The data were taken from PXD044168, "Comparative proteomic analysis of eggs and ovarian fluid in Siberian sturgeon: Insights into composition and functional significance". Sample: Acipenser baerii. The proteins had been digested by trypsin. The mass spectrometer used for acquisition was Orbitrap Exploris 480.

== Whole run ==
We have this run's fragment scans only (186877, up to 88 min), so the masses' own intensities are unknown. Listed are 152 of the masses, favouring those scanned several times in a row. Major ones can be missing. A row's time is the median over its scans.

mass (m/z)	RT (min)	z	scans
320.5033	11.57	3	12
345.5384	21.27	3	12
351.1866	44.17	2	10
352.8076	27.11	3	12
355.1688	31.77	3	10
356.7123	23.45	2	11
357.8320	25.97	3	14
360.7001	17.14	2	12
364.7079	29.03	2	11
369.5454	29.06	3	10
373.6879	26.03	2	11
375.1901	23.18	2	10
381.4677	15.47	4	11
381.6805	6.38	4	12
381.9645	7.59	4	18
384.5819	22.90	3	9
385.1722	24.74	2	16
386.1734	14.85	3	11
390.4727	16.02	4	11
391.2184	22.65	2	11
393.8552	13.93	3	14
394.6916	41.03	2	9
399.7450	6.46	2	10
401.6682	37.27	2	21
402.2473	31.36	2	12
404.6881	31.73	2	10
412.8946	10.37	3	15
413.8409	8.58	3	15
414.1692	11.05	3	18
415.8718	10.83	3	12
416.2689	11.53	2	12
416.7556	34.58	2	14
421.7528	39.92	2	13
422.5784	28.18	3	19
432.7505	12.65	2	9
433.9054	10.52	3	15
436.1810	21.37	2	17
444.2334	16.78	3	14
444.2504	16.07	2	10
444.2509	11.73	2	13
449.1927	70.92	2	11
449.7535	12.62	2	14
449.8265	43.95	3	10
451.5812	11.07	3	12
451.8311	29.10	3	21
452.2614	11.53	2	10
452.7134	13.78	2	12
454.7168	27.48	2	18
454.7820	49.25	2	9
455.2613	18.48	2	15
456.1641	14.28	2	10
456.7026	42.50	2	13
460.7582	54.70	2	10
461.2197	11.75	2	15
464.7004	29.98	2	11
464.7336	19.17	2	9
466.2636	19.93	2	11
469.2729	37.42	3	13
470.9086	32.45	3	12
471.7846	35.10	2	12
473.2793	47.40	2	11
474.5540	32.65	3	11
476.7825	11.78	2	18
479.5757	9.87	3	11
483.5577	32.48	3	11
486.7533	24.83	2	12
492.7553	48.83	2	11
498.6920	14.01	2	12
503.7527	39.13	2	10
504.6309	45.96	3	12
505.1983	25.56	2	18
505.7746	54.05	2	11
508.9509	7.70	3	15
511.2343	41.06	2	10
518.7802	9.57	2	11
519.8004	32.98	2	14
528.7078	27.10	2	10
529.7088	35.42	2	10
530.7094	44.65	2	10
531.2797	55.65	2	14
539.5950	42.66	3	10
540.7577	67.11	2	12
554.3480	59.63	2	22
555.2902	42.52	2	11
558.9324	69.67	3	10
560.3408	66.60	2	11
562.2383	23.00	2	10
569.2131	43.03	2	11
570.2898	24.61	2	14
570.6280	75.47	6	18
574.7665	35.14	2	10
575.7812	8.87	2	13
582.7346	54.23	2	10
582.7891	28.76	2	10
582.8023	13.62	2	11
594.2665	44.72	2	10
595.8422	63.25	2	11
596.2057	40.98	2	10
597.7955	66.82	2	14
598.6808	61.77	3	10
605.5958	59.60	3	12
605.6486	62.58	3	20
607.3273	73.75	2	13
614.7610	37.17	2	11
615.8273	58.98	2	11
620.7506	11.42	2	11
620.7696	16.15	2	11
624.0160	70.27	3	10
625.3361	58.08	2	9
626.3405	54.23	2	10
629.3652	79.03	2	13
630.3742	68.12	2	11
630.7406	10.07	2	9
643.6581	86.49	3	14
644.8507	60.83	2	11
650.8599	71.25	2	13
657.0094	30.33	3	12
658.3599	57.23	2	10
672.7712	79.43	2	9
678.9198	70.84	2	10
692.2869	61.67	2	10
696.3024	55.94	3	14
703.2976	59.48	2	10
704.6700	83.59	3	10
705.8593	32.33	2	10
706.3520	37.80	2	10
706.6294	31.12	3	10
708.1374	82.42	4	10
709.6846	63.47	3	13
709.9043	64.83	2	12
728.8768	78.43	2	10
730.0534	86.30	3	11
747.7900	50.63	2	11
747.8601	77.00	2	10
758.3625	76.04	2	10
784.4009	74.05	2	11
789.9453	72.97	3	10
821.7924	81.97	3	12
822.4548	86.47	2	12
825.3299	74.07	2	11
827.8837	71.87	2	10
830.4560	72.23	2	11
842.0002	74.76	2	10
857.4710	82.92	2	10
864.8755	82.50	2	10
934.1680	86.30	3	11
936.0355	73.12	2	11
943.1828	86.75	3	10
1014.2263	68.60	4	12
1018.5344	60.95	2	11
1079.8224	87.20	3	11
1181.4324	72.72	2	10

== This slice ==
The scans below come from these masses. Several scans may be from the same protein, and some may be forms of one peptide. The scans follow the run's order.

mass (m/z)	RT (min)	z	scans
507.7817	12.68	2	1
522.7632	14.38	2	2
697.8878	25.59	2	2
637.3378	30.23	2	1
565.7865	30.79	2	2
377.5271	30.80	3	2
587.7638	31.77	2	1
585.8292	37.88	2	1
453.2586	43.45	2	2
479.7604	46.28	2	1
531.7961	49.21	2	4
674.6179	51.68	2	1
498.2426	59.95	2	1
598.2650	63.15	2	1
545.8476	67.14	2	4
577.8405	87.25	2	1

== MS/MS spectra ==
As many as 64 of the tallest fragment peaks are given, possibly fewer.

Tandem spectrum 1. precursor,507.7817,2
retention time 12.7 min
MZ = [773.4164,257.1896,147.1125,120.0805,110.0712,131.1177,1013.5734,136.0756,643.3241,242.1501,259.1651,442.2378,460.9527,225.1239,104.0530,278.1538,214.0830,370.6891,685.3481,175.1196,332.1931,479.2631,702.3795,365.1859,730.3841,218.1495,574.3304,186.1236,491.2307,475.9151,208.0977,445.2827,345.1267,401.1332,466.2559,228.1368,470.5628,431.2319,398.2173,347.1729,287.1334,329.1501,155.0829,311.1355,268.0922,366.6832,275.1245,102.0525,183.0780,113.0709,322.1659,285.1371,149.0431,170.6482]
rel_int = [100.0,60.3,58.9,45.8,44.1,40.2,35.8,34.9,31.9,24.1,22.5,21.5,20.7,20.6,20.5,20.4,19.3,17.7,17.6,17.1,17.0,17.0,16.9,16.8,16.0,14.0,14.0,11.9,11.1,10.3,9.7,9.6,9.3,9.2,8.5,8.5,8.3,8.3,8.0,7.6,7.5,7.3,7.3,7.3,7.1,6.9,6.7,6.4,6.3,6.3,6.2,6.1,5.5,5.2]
Hits:
- LQAQELNAK - 99%
Peak identities: 147.1125 [y1]; 218.1495 [y2]; 332.1931 [y3]; 445.2827 [y4]; 702.3795 [y6]; 773.4164 [y7]; 242.1501 [b2]; 685.3481 [y6-NH3]; 442.2378 [y8-H2O++]; 225.1239 [b2-NH3]

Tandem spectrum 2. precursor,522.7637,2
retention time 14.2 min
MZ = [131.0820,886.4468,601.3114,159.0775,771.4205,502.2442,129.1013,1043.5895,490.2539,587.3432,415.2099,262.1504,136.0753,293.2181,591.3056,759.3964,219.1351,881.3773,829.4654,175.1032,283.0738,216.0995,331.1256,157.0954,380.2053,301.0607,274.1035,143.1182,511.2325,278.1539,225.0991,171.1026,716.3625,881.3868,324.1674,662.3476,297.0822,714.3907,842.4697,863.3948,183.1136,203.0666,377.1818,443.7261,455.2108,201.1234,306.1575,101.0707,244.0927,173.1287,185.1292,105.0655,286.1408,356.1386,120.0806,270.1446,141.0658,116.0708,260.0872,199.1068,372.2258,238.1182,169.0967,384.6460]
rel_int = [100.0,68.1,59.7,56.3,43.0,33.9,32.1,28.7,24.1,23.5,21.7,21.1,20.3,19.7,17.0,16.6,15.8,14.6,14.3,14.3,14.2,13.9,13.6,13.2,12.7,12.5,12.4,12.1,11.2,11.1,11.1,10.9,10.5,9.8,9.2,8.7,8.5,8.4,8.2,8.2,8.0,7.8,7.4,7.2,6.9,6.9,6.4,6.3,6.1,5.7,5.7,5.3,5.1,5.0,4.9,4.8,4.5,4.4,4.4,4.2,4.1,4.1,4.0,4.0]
Hits:
- SADGIVSHMK - 90%
Peak identities: 278.1539 [y2]; 415.2099 [y3]; 502.2442 [y4]; 601.3114 [y5]; 714.3907 [y6]; 771.4205 [y7]; 886.4468 [y8]; 443.7261 [y8++]; 159.0775 [b2]; 274.1035 [b3]; 331.1256 [b4]; 129.1013 [y1-H2O]; 141.0658 [b2-H2O]; 131.0820 [a2]; 225.0991 [internal SH]; 244.0927 [internal ADG]; 286.1408 [internal DGI]; 306.1575 [internal VSH-H2O]; 324.1674 [internal VSH]; 356.1386 [internal SHM]; 455.2108 [internal VSHM]

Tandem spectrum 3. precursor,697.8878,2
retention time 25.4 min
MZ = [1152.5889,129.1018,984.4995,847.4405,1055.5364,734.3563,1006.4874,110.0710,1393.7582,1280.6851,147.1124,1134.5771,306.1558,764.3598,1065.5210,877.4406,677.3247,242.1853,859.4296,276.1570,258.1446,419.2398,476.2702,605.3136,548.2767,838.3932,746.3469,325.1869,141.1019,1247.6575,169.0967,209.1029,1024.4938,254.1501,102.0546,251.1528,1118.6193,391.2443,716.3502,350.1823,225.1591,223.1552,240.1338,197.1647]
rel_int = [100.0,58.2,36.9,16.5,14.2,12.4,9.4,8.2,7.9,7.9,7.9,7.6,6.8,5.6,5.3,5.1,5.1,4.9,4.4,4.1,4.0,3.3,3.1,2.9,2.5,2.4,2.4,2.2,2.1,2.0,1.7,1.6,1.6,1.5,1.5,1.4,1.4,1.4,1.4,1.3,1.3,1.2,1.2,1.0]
Hits: unassigned

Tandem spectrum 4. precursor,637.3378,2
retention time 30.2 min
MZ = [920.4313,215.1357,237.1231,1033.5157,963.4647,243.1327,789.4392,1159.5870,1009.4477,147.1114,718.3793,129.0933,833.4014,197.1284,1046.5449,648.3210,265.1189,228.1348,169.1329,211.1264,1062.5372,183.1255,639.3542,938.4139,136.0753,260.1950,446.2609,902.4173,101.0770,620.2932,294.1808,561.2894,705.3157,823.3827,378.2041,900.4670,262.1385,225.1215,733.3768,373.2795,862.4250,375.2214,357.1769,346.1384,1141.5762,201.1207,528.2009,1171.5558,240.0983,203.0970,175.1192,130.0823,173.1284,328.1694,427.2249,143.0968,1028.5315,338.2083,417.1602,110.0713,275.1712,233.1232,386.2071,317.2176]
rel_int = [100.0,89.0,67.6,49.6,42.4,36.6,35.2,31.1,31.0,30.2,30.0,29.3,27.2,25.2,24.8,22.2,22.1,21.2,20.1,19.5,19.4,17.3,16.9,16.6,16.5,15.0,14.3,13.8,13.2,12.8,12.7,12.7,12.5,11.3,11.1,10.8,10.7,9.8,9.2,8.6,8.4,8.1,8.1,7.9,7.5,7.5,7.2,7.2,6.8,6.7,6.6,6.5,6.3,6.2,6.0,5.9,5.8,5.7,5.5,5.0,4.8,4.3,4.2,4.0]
Hits:
- IPVTELTDEQK with an M+1 precursor - 90%
Peak identities: 147.1114 [y1]; 275.1712 [y2]; 620.2932 [y5]; 733.3768 [y6]; 862.4250 [y7]; 963.4647 [y8]; 1062.5372 [y9]; 1159.5870 [y10]; 386.2071 [y3-H2O]; 1141.5762 [y10-H2O]

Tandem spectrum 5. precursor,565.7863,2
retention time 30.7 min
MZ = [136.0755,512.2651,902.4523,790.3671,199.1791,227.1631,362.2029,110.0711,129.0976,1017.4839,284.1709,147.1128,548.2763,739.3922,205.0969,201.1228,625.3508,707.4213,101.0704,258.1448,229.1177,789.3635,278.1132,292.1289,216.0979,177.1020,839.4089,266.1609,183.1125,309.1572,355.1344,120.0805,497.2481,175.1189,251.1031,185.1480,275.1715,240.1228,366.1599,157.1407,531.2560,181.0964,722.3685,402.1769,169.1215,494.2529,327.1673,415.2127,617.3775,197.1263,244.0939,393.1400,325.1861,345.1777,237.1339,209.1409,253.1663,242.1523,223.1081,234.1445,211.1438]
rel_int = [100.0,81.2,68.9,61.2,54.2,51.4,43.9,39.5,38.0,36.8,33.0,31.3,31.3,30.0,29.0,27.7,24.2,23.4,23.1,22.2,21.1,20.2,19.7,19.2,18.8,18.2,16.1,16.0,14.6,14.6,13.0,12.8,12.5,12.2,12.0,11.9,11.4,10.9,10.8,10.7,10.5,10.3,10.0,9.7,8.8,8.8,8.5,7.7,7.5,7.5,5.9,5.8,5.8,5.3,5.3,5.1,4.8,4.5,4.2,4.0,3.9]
Hits:
- LDYNLPMHK - 99%
Peak identities: 147.1128 [y1]; 284.1709 [y2]; 415.2127 [y3]; 512.2651 [y4]; 625.3508 [y5]; 739.3922 [y6]; 902.4523 [y7]; 1017.4839 [y8]; 229.1177 [b2]; 266.1609 [y2-H2O]; 494.2529 [y4-H2O]; 722.3685 [y6-NH3]; 201.1228 [a2]; 325.1861 [internal NLP]; 366.1599 [internal PMH]; 393.1400 [internal DYN]; 110.0711 [imm(H)]; 136.0755 [imm(Y)]

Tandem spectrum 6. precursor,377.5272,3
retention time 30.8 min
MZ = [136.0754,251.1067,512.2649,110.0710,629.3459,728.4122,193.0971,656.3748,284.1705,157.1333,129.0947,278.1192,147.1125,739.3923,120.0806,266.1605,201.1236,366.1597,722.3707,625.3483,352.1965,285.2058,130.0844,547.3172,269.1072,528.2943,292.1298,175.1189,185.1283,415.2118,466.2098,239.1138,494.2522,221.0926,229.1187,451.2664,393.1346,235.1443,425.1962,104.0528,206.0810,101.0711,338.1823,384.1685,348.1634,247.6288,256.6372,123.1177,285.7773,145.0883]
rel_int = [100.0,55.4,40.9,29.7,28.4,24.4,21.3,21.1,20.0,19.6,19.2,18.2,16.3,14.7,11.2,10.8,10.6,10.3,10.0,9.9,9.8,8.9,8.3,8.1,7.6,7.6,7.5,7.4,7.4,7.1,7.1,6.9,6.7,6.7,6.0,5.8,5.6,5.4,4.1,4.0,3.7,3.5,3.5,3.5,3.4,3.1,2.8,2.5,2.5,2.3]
The same neutral mass as scan 5, in a different charge state and at about the same time. Shared peaks include scan 5's b2, y1, y2, y3, y4, y5 and y6.
Hits:
- LDYNLPMHK - 99%
Peak identities: 147.1125 [y1]; 284.1705 [y2]; 415.2118 [y3]; 512.2649 [y4]; 256.6372 [y4++]; 625.3483 [y5]; 739.3923 [y6]; 229.1187 [b2]; 130.0844 [y1-NH3]; 266.1605 [y2-H2O]; 494.2522 [y4-H2O]; 722.3707 [y6-NH3]; 201.1236 [a2]; 269.1072 [internal MH]; 366.1597 [internal PMH]; 104.0528 [imm(M)]; 110.0710 [imm(H)]; 136.0754 [imm(Y)]

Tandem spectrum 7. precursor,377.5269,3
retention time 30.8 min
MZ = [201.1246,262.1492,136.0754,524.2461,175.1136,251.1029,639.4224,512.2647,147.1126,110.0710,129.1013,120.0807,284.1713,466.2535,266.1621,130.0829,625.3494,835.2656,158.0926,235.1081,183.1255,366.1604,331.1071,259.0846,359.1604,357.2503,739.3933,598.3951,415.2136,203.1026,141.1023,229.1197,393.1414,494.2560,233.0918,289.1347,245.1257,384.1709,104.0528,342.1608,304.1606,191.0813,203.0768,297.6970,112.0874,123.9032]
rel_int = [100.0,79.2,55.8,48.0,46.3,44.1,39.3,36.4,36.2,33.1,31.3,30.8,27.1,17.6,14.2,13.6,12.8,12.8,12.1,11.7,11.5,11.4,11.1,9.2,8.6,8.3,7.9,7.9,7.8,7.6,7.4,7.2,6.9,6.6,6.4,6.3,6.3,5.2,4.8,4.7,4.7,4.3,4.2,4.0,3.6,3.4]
Same neutral mass as scan 5, in a different charge state and at about the same time. Recurring here: scan 5's b2, y1, y2, y3, y4, y5 and y6.
Hits:
- LDYNLPMHK - 99%
Peak identities: 147.1126 [y1]; 284.1713 [y2]; 415.2136 [y3]; 512.2647 [y4]; 625.3494 [y5]; 739.3933 [y6]; 229.1197 [b2]; 129.1013 [y1-H2O]; 266.1621 [y2-H2O]; 494.2560 [y4-H2O]; 201.1246 [a2]; 366.1604 [internal PMH]; 393.1414 [internal DYN]; 104.0528 [imm(M)]; 110.0710 [imm(H)]; 136.0754 [imm(Y)]

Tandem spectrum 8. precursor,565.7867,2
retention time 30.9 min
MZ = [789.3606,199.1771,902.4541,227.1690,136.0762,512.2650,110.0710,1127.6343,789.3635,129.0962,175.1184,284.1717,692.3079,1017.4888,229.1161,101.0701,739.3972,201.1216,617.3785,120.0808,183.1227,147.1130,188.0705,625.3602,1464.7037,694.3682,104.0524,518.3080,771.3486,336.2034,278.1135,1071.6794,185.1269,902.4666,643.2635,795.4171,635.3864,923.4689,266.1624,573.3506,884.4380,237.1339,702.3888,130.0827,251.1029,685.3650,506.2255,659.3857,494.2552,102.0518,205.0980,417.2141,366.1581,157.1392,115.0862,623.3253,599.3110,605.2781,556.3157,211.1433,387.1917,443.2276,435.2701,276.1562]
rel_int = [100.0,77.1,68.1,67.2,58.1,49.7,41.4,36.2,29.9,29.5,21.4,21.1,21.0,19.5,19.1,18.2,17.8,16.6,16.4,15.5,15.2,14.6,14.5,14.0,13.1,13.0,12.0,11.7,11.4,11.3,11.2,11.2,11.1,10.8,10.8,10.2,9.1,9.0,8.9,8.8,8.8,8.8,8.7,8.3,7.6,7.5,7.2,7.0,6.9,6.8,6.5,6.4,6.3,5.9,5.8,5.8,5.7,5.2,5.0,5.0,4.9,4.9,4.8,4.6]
The same neutral mass as scan 7, at another charge and at about the same time. The peaks in common include that scan's b2, y1, y2, y4, y5 and y6.
Hits:
- LDYNLPMHK - 99%
Peak identities: 147.1130 [y1]; 284.1717 [y2]; 512.2650 [y4]; 625.3602 [y5]; 739.3972 [y6]; 902.4541 [y7]; 1017.4888 [y8]; 229.1161 [b2]; 506.2255 [b4]; 266.1624 [y2-H2O]; 494.2552 [y4-H2O]; 201.1216 [a2]; 366.1581 [internal PMH]; 104.0524 [imm(M)]; 110.0710 [imm(H)]; 136.0762 [imm(Y)]

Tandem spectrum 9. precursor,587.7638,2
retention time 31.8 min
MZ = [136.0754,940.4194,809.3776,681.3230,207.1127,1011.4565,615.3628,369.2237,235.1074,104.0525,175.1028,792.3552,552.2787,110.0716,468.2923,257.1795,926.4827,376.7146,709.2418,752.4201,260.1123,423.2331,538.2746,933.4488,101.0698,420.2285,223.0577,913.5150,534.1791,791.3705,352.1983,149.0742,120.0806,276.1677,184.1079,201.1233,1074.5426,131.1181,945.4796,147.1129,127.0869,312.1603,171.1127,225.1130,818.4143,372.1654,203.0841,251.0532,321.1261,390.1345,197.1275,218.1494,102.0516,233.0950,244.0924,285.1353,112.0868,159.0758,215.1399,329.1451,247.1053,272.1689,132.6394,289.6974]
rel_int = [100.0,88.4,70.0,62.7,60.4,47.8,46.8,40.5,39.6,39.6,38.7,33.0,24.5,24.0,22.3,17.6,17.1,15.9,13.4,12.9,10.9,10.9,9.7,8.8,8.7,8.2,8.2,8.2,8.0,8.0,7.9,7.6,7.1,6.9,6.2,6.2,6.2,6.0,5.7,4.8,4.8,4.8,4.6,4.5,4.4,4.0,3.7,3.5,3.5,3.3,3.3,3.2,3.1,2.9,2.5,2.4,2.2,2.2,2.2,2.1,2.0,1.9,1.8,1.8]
Hits:
- YAMQEEFTR - 99%
Peak identities: 276.1677 [y2]; 423.2331 [y3]; 552.2787 [y4]; 681.3230 [y5]; 809.3776 [y6]; 940.4194 [y7]; 1011.4565 [y8]; 235.1074 [b2]; 791.3705 [y6-H2O]; 792.3552 [y6-NH3]; 207.1127 [a2]; 203.0841 [internal AM]; 101.0698 [imm(Q)]; 104.0525 [imm(M)]; 112.0868 [imm(R-NH3)]; 120.0806 [imm(F)]; 136.0754 [imm(Y)]

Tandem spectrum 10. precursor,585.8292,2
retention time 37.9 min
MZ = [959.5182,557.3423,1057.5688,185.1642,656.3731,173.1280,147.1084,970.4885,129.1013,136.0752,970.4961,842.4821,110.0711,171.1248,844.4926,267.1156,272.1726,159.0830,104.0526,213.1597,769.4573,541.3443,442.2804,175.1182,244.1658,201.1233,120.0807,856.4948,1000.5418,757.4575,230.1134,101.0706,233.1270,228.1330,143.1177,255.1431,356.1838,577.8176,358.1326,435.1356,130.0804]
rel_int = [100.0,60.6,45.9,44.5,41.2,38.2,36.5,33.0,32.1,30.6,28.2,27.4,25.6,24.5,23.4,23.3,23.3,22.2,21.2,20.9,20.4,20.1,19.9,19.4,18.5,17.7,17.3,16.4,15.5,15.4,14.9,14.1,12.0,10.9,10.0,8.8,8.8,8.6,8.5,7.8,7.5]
Hits:
- LGGSSLDVAVPR - 99%
Peak identities: 175.1182 [y1]; 272.1726 [y2]; 442.2804 [y4]; 541.3443 [y5]; 656.3731 [y6]; 769.4573 [y7]; 856.4948 [y8]; 1000.5418 [y10]; 1057.5688 [y11]; 228.1330 [b3]; 255.1431 [y2-NH3]; 143.1177 [a2]

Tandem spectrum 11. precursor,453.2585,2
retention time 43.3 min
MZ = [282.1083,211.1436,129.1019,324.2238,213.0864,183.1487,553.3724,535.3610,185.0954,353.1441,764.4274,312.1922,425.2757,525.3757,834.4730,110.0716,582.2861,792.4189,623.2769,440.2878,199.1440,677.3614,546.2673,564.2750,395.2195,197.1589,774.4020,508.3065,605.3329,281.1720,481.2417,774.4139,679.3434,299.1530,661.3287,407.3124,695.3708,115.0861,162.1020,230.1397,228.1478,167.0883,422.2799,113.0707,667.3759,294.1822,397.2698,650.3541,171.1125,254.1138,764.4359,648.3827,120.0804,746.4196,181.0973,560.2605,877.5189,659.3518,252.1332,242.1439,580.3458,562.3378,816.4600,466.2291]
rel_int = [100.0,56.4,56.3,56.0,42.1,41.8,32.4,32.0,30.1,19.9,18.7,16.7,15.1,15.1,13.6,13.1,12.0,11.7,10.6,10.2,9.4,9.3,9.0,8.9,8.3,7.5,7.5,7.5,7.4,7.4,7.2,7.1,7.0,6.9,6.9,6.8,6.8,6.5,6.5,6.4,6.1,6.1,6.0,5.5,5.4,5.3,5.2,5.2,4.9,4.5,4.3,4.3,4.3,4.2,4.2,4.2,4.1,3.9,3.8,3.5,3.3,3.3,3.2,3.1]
Hits:
- LPLYQGSK - 30%
Peak identities: 582.2861 [y5]; 695.3708 [y6]; 792.4189 [y7]; 211.1436 [b2]; 324.2238 [b3]; 129.1019 [y1-H2O]; 564.2750 [y5-H2O]; 677.3614 [y6-H2O]; 774.4139 [y7-H2O]; 183.1487 [a2]

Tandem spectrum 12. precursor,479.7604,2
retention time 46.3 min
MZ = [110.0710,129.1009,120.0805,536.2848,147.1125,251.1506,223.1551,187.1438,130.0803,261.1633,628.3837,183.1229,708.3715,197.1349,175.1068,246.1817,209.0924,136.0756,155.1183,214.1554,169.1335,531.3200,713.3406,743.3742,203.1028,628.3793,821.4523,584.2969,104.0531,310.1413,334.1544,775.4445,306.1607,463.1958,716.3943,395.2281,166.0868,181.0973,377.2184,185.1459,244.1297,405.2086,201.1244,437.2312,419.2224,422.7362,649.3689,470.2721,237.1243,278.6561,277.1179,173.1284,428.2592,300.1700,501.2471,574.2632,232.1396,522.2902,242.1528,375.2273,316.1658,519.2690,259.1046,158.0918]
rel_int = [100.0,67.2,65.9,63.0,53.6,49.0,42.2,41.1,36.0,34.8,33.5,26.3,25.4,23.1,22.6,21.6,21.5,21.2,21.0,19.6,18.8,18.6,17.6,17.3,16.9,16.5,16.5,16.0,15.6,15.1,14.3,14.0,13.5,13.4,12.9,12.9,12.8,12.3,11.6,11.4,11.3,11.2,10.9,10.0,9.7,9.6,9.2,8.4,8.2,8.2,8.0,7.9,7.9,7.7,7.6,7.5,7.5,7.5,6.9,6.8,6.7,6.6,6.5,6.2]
Hits:
- HLWFEVK - 99%
Peak identities: 147.1125 [y1]; 246.1817 [y2]; 375.2273 [y3]; 522.2902 [y4]; 708.3715 [y5]; 821.4523 [y6]; 251.1506 [b2]; 437.2312 [b3]; 584.2969 [b4]; 713.3406 [b5]; 129.1009 [y1-H2O]; 419.2224 [b3-H2O]; 223.1551 [a2]; 463.1958 [internal WFE]; 110.0710 [imm(H)]; 120.0805 [imm(F)]

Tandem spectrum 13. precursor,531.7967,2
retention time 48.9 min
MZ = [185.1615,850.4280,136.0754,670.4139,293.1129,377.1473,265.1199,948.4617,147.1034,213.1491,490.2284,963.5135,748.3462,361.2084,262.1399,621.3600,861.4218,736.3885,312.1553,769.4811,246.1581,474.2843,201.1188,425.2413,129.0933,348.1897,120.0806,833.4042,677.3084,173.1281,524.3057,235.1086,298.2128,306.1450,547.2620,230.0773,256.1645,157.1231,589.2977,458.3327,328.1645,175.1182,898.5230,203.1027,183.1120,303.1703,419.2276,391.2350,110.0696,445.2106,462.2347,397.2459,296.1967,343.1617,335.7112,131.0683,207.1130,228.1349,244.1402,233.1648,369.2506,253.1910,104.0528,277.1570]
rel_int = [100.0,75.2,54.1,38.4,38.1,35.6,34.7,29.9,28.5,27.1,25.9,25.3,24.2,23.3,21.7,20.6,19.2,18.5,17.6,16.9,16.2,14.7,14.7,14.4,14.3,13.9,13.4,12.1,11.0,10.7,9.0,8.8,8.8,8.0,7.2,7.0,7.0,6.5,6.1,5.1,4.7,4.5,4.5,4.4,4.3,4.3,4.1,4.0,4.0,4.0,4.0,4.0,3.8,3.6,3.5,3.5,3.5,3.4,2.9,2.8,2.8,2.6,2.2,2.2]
Hits:
- VLNDFLVDK - 99%
Peak identities: 262.1399 [y2]; 361.2084 [y3]; 621.3600 [y5]; 736.3885 [y6]; 850.4280 [y7]; 963.5135 [y8]; 589.2977 [b5]; 833.4042 [y7-NH3]; 343.1617 [internal LND]; 377.1473 [internal NDF]; 490.2284 [internal LNDF]; 120.0806 [imm(F)]

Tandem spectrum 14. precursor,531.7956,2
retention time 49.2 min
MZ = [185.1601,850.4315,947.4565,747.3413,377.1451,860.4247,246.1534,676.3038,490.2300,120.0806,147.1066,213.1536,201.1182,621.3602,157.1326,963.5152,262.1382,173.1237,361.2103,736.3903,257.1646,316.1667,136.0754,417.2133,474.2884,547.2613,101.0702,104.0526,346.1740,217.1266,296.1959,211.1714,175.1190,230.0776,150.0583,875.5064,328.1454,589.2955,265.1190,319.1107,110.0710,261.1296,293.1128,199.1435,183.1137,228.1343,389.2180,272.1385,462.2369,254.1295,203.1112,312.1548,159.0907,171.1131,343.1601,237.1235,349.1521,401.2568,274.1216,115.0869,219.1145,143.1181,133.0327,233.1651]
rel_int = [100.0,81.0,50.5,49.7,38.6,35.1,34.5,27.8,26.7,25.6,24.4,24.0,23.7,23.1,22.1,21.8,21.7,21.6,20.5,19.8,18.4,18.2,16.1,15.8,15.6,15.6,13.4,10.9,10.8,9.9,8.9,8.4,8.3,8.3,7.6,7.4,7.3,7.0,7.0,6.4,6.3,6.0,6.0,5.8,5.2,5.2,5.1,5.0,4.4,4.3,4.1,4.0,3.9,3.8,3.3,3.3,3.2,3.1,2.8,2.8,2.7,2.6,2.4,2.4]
Same precursor as scan 13 and at about the same time. Recurring here: scan 13's b5, y2, y3, y5, y6, y7 and y8.
Hits:
- VLNDFLVDK - 99%
Peak identities: 262.1382 [y2]; 361.2103 [y3]; 474.2884 [y4]; 621.3602 [y5]; 736.3903 [y6]; 850.4315 [y7]; 963.5152 [y8]; 589.2955 [b5]; 417.2133 [y7-NH3++]; 343.1601 [internal LND]; 377.1451 [internal NDF]; 490.2300 [internal LNDF]; 120.0806 [imm(F)]

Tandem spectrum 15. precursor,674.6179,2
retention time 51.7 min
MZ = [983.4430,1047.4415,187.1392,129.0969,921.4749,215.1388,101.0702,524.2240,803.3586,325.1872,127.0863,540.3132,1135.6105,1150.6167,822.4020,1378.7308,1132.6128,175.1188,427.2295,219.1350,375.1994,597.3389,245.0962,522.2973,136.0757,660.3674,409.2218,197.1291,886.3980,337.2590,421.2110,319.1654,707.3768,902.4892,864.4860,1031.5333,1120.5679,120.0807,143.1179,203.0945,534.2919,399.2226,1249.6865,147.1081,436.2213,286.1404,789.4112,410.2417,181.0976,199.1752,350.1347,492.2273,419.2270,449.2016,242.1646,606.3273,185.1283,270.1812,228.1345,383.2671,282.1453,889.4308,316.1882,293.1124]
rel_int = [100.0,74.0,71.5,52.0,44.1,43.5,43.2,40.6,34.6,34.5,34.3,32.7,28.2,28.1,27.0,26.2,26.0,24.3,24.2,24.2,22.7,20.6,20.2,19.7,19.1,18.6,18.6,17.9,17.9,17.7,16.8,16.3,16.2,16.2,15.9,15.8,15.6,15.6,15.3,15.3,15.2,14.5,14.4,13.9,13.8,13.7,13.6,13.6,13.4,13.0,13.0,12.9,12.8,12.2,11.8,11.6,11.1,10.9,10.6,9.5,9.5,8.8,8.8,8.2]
Hits: none found
Part of the spectrum fits: TLTIVDTGIGMTK/2 at m/z 675.37, with 215.1388 [b2]; 316.1882 [b3]; 436.2213 [y4]; 606.3273 [y6]; 707.3768 [y7]; 822.4020 [y8]; 921.4749 [y9]; 1135.6105 [y11]

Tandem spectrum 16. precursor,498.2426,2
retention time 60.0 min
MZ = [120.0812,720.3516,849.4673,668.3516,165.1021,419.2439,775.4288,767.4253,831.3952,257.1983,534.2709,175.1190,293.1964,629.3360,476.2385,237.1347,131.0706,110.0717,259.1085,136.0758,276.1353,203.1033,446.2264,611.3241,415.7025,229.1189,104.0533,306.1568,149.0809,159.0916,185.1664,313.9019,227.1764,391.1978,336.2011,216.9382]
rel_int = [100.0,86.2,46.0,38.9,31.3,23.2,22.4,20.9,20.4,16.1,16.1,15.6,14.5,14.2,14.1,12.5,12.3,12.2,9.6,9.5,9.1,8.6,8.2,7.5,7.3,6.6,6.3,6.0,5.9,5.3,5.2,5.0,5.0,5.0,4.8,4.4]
Hits:
- FQWDIMR - 99%
Peak identities: 175.1190 [y1]; 306.1568 [y2]; 419.2439 [y3]; 534.2709 [y4]; 720.3516 [y5]; 276.1353 [b2]; 415.7025 [y6-H2O++]; 259.1085 [b2-NH3]; 229.1189 [internal DI]; 104.0533 [imm(M)]; 120.0812 [imm(F)]; 159.0916 [imm(W)]

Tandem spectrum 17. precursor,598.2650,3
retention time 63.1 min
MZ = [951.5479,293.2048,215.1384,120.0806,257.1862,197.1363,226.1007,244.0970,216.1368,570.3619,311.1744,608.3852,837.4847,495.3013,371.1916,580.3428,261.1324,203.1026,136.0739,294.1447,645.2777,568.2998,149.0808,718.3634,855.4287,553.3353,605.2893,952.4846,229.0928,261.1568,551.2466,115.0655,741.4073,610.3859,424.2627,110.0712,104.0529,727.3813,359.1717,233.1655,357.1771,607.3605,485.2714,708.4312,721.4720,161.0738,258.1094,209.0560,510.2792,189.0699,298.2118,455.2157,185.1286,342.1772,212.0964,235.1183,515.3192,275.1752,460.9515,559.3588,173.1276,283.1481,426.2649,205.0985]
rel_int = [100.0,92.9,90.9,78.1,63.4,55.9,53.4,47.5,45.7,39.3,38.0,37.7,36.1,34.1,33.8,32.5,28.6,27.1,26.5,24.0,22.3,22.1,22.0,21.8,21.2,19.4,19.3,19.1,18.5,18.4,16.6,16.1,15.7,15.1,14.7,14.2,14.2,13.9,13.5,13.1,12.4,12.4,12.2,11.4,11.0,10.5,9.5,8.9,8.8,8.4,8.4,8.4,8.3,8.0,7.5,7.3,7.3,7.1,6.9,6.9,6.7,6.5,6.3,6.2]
Hits:
- ENIFGMC[Methylthio]PHLTNENK - 99%
Peak identities: 261.1568 [y2]; 605.2893 [y5]; 718.3634 [y6]; 855.4287 [y7]; 952.4846 [y8]; 551.2466 [y9++]; 244.0970 [b2]; 357.1771 [b3]; 645.2777 [b11++]; 294.1447 [y5-H2O++]; 104.0529 [imm(M)]; 110.0712 [imm(H)]; 120.0806 [imm(F)]

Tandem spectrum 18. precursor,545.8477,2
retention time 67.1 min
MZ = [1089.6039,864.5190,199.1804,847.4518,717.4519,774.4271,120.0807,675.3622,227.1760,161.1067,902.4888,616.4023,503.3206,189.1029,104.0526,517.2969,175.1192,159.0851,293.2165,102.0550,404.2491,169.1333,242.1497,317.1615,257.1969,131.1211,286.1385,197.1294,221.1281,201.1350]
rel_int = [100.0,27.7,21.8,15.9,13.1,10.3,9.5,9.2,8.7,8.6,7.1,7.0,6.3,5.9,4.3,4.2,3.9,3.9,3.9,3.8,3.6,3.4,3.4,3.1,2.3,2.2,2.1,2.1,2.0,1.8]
Hits: unassigned

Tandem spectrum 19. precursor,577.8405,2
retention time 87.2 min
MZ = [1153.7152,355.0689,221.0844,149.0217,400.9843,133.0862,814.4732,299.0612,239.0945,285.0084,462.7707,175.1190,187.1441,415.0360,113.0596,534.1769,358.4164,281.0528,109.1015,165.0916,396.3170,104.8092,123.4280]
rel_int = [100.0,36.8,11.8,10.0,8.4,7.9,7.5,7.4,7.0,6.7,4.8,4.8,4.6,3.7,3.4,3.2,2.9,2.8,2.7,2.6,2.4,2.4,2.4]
Hits: no peptide assigned

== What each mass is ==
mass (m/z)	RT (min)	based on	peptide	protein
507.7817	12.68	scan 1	LQAQELNAK	Type-4 ice-structuring protein LS-12 (A0A444UT93)
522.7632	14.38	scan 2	SADGIVSHMK	PDIA3
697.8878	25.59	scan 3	unknown	-
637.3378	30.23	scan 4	IPVTELTDEQK with an M+1 precursor	Small ribosomal subunit protein uS7m (A0A444UGK0)
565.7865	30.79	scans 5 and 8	LDYNLPMHK	RPL4
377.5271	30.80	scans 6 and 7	LDYNLPMHK	RPL4
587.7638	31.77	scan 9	YAMQEEFTR	PDIA3
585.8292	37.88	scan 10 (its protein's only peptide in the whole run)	LGGSSLDVAVPR	FUBP3 (rests on one peptide)
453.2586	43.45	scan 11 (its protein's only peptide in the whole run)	LPLYQGSK (only a guess)	KNSTRN, if the peptide is right (rests on one peptide)
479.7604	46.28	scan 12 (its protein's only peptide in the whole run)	HLWFEVK	Low-density lipoprotein receptor-related protein 6 (A0A444UWD8) (rests on one peptide)
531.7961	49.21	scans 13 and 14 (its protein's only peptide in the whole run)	VLNDFLVDK	Elongation factor 1-beta (A0A444UCG5) (rests on one peptide)
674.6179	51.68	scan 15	unknown	-
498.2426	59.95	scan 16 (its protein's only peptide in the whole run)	FQWDIMR	leucine--tRNA ligase (A0A444US55) (rests on one peptide)
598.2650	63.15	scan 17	ENIFGMC[Methylthio]PHLTNENK	PDIA3
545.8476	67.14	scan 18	unknown	-
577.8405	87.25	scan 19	unknown	-

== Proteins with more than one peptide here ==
- Scans 2, 9 and 17: 3 peptides of Protein disulfide-isomerase (PDIA3, A0AAD8FWS8, Acipenser oxyrinchus). These scans cover residues 115-124, 232-246 and 330-338 of its 491 residues.